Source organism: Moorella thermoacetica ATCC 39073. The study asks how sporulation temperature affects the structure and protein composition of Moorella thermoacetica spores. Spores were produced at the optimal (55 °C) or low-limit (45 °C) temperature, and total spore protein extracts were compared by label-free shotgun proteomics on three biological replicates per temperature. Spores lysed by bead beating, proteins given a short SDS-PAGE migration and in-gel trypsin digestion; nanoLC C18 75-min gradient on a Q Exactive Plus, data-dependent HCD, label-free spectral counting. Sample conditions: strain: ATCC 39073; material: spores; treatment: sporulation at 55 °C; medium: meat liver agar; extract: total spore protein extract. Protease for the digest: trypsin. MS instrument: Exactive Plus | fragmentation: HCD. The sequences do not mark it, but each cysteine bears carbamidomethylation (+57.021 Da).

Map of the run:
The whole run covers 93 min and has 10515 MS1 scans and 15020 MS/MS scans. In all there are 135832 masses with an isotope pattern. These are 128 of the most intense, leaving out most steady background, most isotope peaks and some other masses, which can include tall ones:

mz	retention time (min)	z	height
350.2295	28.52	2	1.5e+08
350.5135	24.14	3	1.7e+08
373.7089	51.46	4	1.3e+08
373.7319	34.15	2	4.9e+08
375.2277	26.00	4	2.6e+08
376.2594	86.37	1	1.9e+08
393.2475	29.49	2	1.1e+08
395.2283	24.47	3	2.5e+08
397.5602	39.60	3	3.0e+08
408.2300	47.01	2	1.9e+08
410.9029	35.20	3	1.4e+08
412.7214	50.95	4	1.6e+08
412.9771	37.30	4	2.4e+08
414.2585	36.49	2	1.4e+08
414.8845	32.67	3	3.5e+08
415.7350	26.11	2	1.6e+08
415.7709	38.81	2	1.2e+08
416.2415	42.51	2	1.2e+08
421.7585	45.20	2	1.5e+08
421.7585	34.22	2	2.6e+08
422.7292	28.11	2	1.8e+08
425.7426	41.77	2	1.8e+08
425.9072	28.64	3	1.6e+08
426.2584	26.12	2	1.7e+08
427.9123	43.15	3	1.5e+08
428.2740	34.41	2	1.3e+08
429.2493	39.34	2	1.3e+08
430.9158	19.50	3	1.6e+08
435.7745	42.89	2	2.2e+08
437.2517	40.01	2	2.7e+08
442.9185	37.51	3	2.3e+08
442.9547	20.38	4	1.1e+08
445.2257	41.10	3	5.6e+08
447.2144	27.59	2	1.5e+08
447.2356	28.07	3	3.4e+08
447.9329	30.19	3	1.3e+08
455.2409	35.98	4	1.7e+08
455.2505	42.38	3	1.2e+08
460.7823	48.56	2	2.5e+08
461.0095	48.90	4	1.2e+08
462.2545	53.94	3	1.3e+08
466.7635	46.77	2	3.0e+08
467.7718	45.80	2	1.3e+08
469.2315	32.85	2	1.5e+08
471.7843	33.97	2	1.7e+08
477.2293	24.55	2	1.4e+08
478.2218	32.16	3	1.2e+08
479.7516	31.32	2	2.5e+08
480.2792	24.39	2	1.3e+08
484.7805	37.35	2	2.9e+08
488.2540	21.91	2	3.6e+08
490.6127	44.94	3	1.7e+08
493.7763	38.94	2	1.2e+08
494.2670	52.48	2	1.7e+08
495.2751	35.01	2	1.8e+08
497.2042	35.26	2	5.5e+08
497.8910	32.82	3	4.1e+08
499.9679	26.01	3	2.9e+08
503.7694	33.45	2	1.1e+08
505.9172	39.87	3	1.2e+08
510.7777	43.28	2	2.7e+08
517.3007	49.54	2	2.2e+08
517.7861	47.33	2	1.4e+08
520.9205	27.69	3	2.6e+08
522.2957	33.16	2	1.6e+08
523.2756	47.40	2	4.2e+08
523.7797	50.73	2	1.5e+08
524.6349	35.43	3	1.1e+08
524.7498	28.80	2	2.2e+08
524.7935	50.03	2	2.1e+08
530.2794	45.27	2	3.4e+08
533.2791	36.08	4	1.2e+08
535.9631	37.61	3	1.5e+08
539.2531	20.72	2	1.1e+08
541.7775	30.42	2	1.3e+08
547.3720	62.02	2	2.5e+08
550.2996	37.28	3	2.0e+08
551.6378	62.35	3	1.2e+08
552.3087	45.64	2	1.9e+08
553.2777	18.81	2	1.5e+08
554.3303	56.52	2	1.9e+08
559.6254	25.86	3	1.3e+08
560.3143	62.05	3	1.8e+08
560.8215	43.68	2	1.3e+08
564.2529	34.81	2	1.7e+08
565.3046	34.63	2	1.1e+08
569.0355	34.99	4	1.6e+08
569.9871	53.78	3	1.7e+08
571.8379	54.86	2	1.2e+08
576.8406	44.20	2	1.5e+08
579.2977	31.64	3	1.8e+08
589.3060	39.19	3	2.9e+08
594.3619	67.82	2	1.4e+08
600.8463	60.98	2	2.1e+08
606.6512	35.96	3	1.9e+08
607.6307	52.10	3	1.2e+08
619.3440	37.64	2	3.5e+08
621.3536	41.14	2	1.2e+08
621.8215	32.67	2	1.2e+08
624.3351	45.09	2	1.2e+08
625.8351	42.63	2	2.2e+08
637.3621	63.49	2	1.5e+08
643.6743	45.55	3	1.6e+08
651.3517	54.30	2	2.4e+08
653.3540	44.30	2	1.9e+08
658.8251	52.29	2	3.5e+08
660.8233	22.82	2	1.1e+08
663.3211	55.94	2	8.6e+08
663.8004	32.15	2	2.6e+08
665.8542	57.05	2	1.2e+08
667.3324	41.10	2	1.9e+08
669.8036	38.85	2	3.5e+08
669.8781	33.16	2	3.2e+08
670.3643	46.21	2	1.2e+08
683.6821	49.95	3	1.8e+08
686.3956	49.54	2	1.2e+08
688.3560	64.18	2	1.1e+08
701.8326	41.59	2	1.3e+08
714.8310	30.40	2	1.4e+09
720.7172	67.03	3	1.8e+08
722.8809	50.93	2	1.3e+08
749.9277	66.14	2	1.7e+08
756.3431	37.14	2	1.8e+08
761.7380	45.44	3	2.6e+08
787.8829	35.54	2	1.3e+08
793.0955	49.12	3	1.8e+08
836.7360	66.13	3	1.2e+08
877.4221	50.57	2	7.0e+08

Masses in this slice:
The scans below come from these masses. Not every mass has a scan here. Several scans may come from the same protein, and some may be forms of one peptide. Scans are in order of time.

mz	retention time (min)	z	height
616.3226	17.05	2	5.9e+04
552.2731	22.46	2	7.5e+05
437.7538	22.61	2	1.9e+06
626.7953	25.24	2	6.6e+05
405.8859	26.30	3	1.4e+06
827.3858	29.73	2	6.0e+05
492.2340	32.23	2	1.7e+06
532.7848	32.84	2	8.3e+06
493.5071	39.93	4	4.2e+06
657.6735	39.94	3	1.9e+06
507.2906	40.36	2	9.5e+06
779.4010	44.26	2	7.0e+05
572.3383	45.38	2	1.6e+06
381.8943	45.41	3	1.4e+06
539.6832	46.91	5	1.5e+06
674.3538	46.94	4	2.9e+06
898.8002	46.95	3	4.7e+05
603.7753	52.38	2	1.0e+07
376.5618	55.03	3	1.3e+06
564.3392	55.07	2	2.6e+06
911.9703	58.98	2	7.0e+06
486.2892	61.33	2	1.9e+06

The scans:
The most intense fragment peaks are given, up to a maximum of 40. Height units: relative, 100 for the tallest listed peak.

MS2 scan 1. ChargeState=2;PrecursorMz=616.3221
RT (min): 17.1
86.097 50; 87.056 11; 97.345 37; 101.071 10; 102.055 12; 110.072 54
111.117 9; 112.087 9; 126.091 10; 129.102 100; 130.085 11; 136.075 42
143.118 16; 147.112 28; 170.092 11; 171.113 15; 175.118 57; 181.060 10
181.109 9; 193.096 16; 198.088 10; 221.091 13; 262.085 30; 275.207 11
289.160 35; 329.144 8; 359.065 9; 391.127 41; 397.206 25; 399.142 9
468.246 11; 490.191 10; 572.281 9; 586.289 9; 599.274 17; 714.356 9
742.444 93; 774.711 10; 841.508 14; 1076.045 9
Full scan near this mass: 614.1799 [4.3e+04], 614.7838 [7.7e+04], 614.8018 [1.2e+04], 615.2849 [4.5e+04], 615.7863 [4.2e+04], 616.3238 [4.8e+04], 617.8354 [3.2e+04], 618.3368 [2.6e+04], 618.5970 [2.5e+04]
Explained peaks: 87.06 (a1), 102.06 (immonium E), 129.10 (y1-H2O), 130.09 (y1-NH3), 147.11 (y1), 198.09 (b2-CH4SO), 262.09 (b2), 275.21 (y2), 391.13 (b3), 397.21 (PVEA internal), 468.25 (PVEAA internal), 490.19 (b4), 742.44 (y7), 841.51 (y8)
Peptide candidates:
  NM[Oxidation]EVPVEAAKK (confidence 99%)

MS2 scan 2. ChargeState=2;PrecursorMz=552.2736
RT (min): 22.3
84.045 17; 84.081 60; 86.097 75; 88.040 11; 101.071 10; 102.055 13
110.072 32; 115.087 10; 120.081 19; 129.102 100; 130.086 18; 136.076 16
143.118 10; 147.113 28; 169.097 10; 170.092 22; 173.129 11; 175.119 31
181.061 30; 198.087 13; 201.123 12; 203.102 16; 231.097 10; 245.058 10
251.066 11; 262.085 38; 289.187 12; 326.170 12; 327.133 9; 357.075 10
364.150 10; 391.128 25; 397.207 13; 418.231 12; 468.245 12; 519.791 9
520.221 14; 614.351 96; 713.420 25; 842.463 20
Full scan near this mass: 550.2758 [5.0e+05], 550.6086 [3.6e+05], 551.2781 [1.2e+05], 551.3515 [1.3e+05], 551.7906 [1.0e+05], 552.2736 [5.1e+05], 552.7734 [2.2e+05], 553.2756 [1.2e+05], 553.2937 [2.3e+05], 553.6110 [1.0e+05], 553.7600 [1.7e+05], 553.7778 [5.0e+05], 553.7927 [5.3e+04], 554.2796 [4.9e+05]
Against scan 1, the neutral mass is about 128.10 Da lighter. Shared peaks include that scan's b2, b3 and y1. Moved by the same mass: that scan's y7 to 614.35 (y6 here), y8 to 713.42 (y7 here).
Explained peaks: 84.05 (immonium E-H2O), 84.08 (immonium K-NH3), 102.06 (immonium E), 129.10 (y1-H2O), 130.09 (y1-NH3), 147.11 (y1), 198.09 (b2-CH4SO), 201.12 (y2-NH3), 245.06 (b2-NH3), 262.09 (b2), 289.19 (y3), 326.17 (EVP internal), 391.13 (b3), 397.21 (PVEA internal), 418.23 (y4), 468.25 (PVEAA internal), 614.35 (y6), 713.42 (y7), 842.46 (y8)
Peptide candidates:
  NM[Oxidation]EVPVEAAK (confidence 99%)

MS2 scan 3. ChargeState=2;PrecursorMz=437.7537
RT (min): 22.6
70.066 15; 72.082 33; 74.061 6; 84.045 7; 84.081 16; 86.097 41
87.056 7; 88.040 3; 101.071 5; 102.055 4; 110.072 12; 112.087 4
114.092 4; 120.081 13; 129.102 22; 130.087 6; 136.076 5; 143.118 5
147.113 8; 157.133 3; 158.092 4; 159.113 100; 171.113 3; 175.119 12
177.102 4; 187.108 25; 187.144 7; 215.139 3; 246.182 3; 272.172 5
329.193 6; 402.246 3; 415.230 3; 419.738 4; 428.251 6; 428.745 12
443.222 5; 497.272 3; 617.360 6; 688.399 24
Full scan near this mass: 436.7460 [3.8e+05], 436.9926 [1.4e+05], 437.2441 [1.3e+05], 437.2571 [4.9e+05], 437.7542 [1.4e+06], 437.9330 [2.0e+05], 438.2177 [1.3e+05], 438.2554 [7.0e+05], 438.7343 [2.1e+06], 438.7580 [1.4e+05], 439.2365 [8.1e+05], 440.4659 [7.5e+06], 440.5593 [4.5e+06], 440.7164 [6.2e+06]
Explained peaks: 72.08 (immonium V), 84.08 (immonium K-NH3), 86.10 (immonium L/I), 87.06 (immonium N), 129.10 (y1-H2O), 130.09 (y1-NH3), 143.12 (VA-CO internal), 147.11 (y1), 159.11 (a2), 171.11 (VA internal), 187.11 (b2), 246.18 (y2), 428.75 (prec-H2O++), 617.36 (y6), 688.40 (y7)
Peptide candidates:
  SVAGSNLVK (confidence 99%)

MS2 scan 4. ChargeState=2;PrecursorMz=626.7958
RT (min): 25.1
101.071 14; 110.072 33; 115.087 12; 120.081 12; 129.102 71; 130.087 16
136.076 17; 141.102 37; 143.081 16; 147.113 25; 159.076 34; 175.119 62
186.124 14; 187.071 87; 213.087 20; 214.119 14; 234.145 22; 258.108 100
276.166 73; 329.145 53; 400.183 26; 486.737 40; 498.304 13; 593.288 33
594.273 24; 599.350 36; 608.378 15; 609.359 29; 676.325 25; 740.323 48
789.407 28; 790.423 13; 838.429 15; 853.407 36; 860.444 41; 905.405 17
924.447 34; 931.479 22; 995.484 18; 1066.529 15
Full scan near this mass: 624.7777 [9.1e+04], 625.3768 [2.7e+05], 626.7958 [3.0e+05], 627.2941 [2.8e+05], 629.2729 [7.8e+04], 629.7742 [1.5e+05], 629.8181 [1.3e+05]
Explained peaks: 115.09 (AA-CO internal), 143.08 (AA internal), 159.08 (a2), 175.12 (y1), 187.07 (b2), 214.12 (AAA internal), 258.11 (b3), 276.17 (y2), 329.15 (b4), 400.18 (b5), 593.29 (y5), 676.33 (y6-CH4SO), 740.32 (y6), 789.41 (y7-CH4SO), 853.41 (y7), 860.44 (y8-CH4SO), 924.45 (y8), 931.48 (y9-CH4SO), 995.48 (y9)
Peptide candidates:
  DAAAAIM[Oxidation]TTDTR (confidence 99%)

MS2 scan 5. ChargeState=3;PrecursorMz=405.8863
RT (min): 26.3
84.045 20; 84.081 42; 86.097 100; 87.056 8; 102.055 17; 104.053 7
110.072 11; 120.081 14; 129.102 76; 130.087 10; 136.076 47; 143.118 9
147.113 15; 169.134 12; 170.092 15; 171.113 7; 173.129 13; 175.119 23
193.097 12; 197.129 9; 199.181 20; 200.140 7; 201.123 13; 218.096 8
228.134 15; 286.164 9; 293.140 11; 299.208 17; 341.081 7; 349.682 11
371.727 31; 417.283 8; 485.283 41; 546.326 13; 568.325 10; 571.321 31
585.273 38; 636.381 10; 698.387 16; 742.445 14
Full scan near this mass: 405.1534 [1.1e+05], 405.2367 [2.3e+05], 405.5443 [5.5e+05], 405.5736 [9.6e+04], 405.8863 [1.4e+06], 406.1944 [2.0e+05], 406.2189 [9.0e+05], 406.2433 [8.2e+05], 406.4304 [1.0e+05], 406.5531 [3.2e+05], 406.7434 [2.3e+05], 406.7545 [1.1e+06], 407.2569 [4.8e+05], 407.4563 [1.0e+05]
Explained peaks: 84.05 (immonium E-H2O), 84.08 (immonium K-NH3), 87.06 (a1), 102.06 (immonium E), 104.05 (immonium M), 129.10 (y1-H2O), 130.09 (y1-NH3), 147.11 (y1), 218.10 (a2), 371.73 (y7++), 417.28 (y4), 546.33 (y5), 742.45 (y7)
Peptide candidates:
  NMEVPVEAAKK (confidence 90%)

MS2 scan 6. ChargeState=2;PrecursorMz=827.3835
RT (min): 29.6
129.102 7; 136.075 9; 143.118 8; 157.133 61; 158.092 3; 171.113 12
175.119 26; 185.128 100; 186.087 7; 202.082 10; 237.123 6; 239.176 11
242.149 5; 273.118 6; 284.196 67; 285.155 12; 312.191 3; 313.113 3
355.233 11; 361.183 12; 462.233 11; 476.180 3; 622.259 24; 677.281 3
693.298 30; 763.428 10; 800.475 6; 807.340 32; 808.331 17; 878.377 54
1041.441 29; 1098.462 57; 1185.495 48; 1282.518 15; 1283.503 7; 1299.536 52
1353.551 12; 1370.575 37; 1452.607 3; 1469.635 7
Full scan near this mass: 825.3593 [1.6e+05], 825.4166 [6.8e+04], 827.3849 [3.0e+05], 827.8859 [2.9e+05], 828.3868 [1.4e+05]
Explained peaks: 136.08 (immonium Y), 143.12 (VA-CO internal), 157.13 (a2), 158.09 (y1-NH3), 171.11 (VA internal), 175.12 (y1), 185.13 (b2), 186.09 (AN internal), 202.08 (NS internal), 273.12 (ANS internal), 284.20 (b3), 285.16 (VAN internal), 355.23 (b4), 361.18 (y3), 462.23 (y4), 622.26 (y5), 677.28 (y13-NH3++), 693.30 (y6), 807.34 (y7), 878.38 (y8), 1041.44 (y9), 1098.46 (y10), 1185.50 (y11), 1282.52 (y12-NH3), 1299.54 (y12), 1353.55 (y13-NH3), 1370.58 (y13), 1452.61 (y14-NH3), 1469.64 (y14)
Peptide candidates:
  AIVANSGYANACTGER (confidence 99%)

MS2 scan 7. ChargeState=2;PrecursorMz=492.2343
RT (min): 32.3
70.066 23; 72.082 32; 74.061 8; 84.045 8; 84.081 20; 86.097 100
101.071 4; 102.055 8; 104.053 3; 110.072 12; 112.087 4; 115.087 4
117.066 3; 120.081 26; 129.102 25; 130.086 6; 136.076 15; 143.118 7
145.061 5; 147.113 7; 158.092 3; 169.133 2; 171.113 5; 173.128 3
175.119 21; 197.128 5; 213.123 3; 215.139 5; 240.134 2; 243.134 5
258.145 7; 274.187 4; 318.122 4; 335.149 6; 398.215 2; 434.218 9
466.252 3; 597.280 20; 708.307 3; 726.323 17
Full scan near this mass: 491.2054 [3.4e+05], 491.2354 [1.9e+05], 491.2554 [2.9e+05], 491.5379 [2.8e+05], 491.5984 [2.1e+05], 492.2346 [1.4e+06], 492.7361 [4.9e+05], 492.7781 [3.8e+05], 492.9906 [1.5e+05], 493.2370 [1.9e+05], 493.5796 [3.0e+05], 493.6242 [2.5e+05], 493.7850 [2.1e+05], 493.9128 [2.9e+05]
Explained peaks: 72.08 (immonium V), 84.05 (immonium E-H2O), 86.10 (immonium L/I), 102.06 (immonium E), 112.09 (immonium R-NH3), 117.07 (a2), 136.08 (immonium Y), 143.12 (GL-CO internal), 145.06 (b2), 158.09 (y1-NH3), 171.11 (GL internal), 175.12 (y1), 215.14 (LE-CO internal), 240.13 (b3-H2O), 243.13 (LE internal), 258.15 (b3), 318.12 (y2-NH3), 335.15 (y2), 434.22 (y3), 597.28 (y4), 708.31 (y5-H2O), 726.32 (y5)
Peptide candidates:
  SGLEYVCR (confidence 99%)

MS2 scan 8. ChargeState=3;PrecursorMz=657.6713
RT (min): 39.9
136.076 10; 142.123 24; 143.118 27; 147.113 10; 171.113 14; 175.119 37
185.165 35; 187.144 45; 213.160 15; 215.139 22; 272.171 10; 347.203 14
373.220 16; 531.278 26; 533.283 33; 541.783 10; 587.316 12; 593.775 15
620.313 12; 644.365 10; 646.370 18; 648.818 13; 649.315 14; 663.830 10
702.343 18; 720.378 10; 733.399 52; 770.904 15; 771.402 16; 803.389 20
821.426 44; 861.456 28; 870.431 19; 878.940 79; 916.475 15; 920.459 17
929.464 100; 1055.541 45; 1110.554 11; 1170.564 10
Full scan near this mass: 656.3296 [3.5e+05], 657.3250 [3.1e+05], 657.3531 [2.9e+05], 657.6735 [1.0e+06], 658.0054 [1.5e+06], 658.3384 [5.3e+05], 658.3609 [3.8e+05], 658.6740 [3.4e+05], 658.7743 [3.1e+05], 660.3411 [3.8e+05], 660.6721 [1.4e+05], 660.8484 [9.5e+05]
Explained peaks: 175.12 (y1), 187.14 (a2), 215.14 (b2), 347.20 (y3), 533.28 (y4), 646.37 (y5), 663.83 (y11++), 720.38 (y12++), 733.40 (y6), 770.90 (y13++), 771.40 (y13++ M+1), 821.43 (y14++), 861.46 (y7), 870.43 (y15-NH3++), 878.94 (y15++), 916.48 (b8), 920.46 (y16-H2O++), 929.46 (y16++), 1055.54 (y9), 1110.55 (b10), 1170.56 (y10)
Peptide candidates:
  ITDTTLRDGHQSLWATR (confidence 99%)

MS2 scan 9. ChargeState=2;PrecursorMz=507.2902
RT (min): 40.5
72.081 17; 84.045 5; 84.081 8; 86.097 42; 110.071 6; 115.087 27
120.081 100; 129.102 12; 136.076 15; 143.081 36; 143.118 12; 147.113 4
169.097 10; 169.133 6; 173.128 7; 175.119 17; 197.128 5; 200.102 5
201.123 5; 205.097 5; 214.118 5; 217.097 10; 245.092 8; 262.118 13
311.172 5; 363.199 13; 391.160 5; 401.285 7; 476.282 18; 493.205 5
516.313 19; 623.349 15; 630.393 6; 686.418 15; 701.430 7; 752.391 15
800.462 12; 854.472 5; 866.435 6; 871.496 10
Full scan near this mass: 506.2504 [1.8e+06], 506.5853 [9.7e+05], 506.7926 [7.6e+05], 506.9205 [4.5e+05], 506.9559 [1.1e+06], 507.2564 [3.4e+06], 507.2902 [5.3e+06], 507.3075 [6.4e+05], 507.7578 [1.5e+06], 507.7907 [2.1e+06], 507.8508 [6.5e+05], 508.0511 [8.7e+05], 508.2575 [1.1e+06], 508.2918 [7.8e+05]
Explained peaks: 86.10 (immonium L/I), 115.09 (a2), 143.08 (b2), 175.12 (y1), 214.12 (b3), 401.29 (y3), 516.31 (y4), 686.42 (y6), 800.46 (y7), 854.47 (y8-NH3), 871.50 (y8)
Peptide candidates:
  AAANGIDIIR (confidence 99%)
Another precursor seems to contribute: FNEFITSR [z=2] - 262.12 (b2), 363.20 (y3), 391.16 (b3), 476.28 (y4), 623.35 (y5), 752.39 (y6), 866.44 (y7)

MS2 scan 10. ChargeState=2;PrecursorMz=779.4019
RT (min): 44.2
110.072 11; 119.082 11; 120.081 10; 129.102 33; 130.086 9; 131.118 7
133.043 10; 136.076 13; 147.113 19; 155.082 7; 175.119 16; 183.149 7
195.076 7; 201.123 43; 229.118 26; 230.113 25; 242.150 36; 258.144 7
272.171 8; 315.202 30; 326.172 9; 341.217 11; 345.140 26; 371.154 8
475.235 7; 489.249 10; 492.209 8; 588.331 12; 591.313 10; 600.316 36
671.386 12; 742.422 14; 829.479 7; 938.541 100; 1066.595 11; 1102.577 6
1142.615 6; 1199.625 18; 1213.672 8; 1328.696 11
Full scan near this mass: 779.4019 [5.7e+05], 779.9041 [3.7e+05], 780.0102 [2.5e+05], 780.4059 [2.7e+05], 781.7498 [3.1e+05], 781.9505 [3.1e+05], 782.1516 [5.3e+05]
Explained peaks: 120.08 (immonium F), 175.12 (y1), 230.11 (b2), 272.17 (y2), 345.14 (b3), 492.21 (b4), 671.39 (y7), 742.42 (y8), 938.54 (y10), 1066.60 (y11), 1213.67 (y12), 1328.70 (y13)
Peptide candidates:
  TQDFQPVAGGITAPR (confidence 99%)

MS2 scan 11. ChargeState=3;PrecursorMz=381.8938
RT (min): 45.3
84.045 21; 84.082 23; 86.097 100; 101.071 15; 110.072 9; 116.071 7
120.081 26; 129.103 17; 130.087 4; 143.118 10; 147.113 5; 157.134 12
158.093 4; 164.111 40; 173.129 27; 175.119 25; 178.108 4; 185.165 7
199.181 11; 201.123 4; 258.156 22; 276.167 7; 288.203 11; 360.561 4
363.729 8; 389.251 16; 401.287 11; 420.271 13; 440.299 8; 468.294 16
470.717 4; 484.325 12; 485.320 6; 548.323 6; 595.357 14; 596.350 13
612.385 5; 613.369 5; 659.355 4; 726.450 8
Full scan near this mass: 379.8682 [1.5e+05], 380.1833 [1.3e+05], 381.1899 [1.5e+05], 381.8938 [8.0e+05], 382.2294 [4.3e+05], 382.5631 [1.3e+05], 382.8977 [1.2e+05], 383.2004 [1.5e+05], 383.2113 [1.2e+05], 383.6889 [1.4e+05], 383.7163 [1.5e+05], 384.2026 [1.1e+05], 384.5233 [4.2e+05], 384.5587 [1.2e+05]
Explained peaks: 84.05 (immonium Q-NH3), 86.10 (immonium L/I), 101.07 (immonium Q), 158.09 (y1-NH3), 175.12 (y1), 178.11 (b3++), 258.16 (b2), 288.20 (y2), 360.56 (prec-CH4SO+++), 401.29 (y3), 440.30 (a4), 468.29 (b4), 484.33 (y4-CH4SO), 548.32 (y4), 596.35 (b5), 612.39 (y5-CH4SO), 659.36 (y5-NH3)
Peptide candidates:
  RTPLQM[Oxidation]LLR (confidence 99%)

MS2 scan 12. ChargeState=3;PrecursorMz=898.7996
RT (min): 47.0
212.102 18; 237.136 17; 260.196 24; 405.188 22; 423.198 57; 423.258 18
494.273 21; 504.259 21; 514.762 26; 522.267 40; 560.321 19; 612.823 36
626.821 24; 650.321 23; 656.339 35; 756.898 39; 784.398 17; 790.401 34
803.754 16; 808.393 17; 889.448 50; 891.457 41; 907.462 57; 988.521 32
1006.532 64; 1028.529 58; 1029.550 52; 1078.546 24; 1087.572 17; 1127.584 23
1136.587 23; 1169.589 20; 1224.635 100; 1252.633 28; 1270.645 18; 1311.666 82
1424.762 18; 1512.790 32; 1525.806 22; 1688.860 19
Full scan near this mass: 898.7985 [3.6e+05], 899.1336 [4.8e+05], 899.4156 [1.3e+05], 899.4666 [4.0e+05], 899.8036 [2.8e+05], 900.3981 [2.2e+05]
Explained peaks: 212.10 (b4++), 237.14 (VH internal), 260.20 (y2), 405.19 (b4-H2O), 423.20 (b4), 423.26 (y3), 494.27 (a5), 504.26 (b5-H2O), 514.76 (y8++), 522.27 (b5), 560.32 (y4), 612.82 (y10++), 626.82 (b12-H2O++), 650.32 (b6), 656.34 (y11++), 784.40 (b15++), 790.40 (y6), 803.75 (y21+++), 808.39 (b8), 889.45 (b9-H2O), 891.46 (y7), 907.46 (b9), 988.52 (b10-H2O), 1006.53 (b10), 1078.55 (y19-NH3++), 1127.58 (y9), 1169.59 (b11), 1224.64 (y10), 1252.63 (b12-H2O), 1270.65 (b12), 1311.67 (y11), 1424.76 (y12), 1525.81 (y13), 1688.86 (y14)
Peptide candidates:
  EGVHVQGTVVYTISPVHTTEHYLK (confidence 99%)

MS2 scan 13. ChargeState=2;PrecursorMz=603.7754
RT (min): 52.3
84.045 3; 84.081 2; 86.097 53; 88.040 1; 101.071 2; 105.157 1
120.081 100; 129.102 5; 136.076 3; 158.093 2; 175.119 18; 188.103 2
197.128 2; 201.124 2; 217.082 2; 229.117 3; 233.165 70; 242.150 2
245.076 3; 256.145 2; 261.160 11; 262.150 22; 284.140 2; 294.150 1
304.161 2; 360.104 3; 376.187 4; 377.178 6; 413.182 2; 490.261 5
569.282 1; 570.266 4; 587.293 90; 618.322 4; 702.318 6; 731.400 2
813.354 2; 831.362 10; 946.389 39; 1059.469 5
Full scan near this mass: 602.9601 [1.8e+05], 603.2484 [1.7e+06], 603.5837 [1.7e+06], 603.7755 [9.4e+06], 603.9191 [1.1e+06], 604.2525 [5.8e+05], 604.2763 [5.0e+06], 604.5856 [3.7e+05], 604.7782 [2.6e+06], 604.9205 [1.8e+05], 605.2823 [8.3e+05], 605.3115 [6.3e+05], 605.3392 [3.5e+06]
Explained peaks: 84.05 (immonium E-H2O), 86.10 (immonium L/I), 88.04 (immonium D), 120.08 (immonium F), 158.09 (y1-NH3), 175.12 (y1), 201.12 (LD-CO internal), 217.08 (DE-CO internal), 229.12 (LD internal), 233.17 (a2), 245.08 (DE internal), 256.15 (PW-CO internal), 261.16 (b2), 284.14 (PW internal), 294.15 (y4++), 304.16 (y2), 360.10 (DED internal), 376.19 (b3), 413.18 (PWE internal), 569.28 (y4-H2O), 570.27 (y4-NH3), 587.29 (y4), 702.32 (y5), 813.35 (y6-H2O), 831.36 (y6), 946.39 (y7), 1059.47 (y8)
Peptide candidates:
  FLDEDPWER (confidence 99%)

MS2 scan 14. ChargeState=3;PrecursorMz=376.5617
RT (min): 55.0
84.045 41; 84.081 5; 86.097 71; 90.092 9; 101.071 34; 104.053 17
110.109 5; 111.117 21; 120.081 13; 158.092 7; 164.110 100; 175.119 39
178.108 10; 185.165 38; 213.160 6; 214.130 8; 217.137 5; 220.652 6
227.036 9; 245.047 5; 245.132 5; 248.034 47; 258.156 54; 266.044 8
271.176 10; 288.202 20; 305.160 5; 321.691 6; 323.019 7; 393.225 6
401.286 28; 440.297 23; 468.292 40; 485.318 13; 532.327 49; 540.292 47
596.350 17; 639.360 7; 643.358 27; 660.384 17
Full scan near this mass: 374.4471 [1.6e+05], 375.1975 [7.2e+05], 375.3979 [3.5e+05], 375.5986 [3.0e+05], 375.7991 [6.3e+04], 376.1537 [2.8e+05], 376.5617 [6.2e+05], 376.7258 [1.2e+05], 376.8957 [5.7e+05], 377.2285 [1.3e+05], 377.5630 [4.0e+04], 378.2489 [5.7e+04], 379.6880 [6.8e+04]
Compared with scan 11, this peptide measures about 16.00 Da lighter. Shared peaks include scan 11's b2, b3++, b4, b5, y1, y2 and y3. Shifted by that mass: that scan's y4 to 532.33.
Explained peaks: 84.05 (immonium Q-NH3), 86.10 (immonium L/I), 101.07 (immonium Q), 104.05 (immonium M), 158.09 (y1-NH3), 175.12 (y1), 178.11 (b3++), 217.14 (ML-CO internal), 245.13 (ML internal), 258.16 (b2), 271.18 (y2-NH3), 288.20 (y2), 401.29 (y3), 440.30 (a4), 468.29 (b4), 532.33 (y4), 596.35 (b5), 643.36 (y5-NH3), 660.38 (y5)
Peptide candidates:
  RTPLQMLLR (confidence 99%)

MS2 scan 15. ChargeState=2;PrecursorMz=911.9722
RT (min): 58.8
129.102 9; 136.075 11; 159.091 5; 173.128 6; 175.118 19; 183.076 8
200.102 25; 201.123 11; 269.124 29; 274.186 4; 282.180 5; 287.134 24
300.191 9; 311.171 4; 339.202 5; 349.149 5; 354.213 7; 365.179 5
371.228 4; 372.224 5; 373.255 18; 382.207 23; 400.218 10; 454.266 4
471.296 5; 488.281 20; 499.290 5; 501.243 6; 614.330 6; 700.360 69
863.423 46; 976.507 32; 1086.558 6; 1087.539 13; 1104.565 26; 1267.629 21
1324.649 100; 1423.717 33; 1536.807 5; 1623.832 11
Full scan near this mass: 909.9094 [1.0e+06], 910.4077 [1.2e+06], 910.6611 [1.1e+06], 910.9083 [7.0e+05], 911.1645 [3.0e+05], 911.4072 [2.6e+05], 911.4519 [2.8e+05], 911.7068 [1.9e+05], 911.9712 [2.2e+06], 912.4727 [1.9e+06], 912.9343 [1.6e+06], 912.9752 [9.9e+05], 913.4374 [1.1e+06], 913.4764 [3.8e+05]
Explained peaks: 136.08 (immonium Y), 173.13 (SL-CO internal), 175.12 (y1), 183.08 (b2-NH3), 200.10 (b2), 201.12 (SL internal), 269.12 (b3-H2O), 274.19 (y2), 282.18 (SLV-H2O internal), 287.13 (b3), 300.19 (SLV internal), 349.15 (GYQ internal), 372.22 (a4), 373.26 (y3), 382.21 (b4-H2O), 400.22 (b4), 488.28 (y4), 499.29 (b5), 700.36 (y6), 863.42 (y7), 976.51 (y8), 1086.56 (y9-H2O), 1087.54 (y9-NH3), 1104.57 (y9), 1267.63 (y10), 1324.65 (y11), 1423.72 (y12), 1536.81 (y13), 1623.83 (y14)
Peptide candidates:
  AQSLVGYQLYPDDVVR (confidence 99%)

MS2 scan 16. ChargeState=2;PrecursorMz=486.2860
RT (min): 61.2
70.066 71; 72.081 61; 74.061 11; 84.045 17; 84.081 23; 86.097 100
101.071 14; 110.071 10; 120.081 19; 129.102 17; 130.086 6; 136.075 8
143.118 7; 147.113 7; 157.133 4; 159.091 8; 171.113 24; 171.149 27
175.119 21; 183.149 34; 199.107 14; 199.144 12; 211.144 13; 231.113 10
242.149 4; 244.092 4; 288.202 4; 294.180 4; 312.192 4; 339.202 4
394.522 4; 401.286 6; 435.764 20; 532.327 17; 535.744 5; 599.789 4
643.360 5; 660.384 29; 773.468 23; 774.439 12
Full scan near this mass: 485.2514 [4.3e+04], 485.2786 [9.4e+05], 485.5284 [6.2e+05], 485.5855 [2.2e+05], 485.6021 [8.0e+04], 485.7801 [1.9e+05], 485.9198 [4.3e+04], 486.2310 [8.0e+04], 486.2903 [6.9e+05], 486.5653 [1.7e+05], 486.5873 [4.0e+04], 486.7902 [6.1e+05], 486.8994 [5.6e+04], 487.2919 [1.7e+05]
Against scan 14, the neutral mass is about 156.11 Da lighter. Shared peaks include scan 14's y1, y2, y3, y4 and y5. Moved by the same mass: scan 14's b4 to 312.19 (b3 here).
Explained peaks: 70.07 (immonium P), 74.06 (a1), 84.05 (immonium Q-NH3), 86.10 (immonium L/I), 101.07 (immonium Q), 171.11 (a2), 175.12 (y1), 183.15 (PL-CO internal), 199.11 (b2), 211.14 (PL internal), 242.15 (LQ internal), 288.20 (y2), 294.18 (b3-H2O), 312.19 (b3), 339.20 (PLQ internal), 401.29 (y3), 435.76 (y7++), 532.33 (y4), 643.36 (y5-NH3), 660.38 (y5), 773.47 (y6)
Peptide candidates:
  TPLQMLLR (confidence 90%)

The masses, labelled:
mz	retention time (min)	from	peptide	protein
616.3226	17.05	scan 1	NM[Oxidation]EVPVEAAKK	Acetyl-CoA carboxylase, biotin carboxyl carrier protein (Q2RIA5)
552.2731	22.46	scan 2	NM[Oxidation]EVPVEAAK	Acetyl-CoA carboxylase, biotin carboxyl carrier protein (Q2RIA5)
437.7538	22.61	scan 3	SVAGSNLVK	argJ
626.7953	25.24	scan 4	DAAAAIM[Oxidation]TTDTR	argJ
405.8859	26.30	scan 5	NMEVPVEAAKK	Acetyl-CoA carboxylase, biotin carboxyl carrier protein (Q2RIA5)
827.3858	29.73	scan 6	AIVANSGYANACTGER	argJ
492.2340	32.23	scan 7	SGLEYVCR	argJ
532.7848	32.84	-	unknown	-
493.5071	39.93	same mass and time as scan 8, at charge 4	ITDTTLRDGHQSLWATR	Acetyl-CoA carboxylase, biotin carboxyl carrier protein (Q2RIA5)
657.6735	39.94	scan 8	ITDTTLRDGHQSLWATR	Acetyl-CoA carboxylase, biotin carboxyl carrier protein (Q2RIA5)
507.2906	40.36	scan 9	AAANGIDIIR	Acetyl-CoA carboxylase, biotin carboxyl carrier protein (Q2RIA5)
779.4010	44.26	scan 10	TQDFQPVAGGITAPR	argJ
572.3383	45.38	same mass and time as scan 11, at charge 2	RTPLQM[Oxidation]LLR	Acetyl-CoA carboxylase, biotin carboxyl carrier protein (Q2RIA5)
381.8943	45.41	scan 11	RTPLQM[Oxidation]LLR	Acetyl-CoA carboxylase, biotin carboxyl carrier protein (Q2RIA5)
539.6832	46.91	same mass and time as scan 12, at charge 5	EGVHVQGTVVYTISPVHTTEHYLK	Acetyl-CoA carboxylase, biotin carboxyl carrier protein (Q2RIA5)
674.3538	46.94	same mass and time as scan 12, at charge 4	EGVHVQGTVVYTISPVHTTEHYLK	Acetyl-CoA carboxylase, biotin carboxyl carrier protein (Q2RIA5)
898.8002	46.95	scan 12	EGVHVQGTVVYTISPVHTTEHYLK	Acetyl-CoA carboxylase, biotin carboxyl carrier protein (Q2RIA5)
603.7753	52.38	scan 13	FLDEDPWER	Acetyl-CoA carboxylase, biotin carboxyl carrier protein (Q2RIA5)
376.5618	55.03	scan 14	RTPLQMLLR	Acetyl-CoA carboxylase, biotin carboxyl carrier protein (Q2RIA5)
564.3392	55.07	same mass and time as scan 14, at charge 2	RTPLQMLLR	Acetyl-CoA carboxylase, biotin carboxyl carrier protein (Q2RIA5)
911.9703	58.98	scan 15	AQSLVGYQLYPDDVVR	Acetyl-CoA carboxylase, biotin carboxyl carrier protein (Q2RIA5)
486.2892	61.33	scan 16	TPLQMLLR	Acetyl-CoA carboxylase, biotin carboxyl carrier protein (Q2RIA5)

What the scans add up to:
- Scans 1, 2, 5, 8, 9, 11, 12, 13, 14, 15 and 16: 9 peptides of Acetyl-CoA carboxylase, biotin carboxyl carrier protein (Moth_1525, Q2RIA5). These scans cover residues 32-48, 83-91, 101-125, 131-140 and 150-184 of its 643 residues.
- Scans 3, 4, 6, 7 and 10: 5 peptides of Arginine biosynthesis bifunctional protein ArgJ (argJ, Q2RG63). These scans cover residues 2-16, 73-88, 146-157, 256-263 and 299-307 of its 405 residues.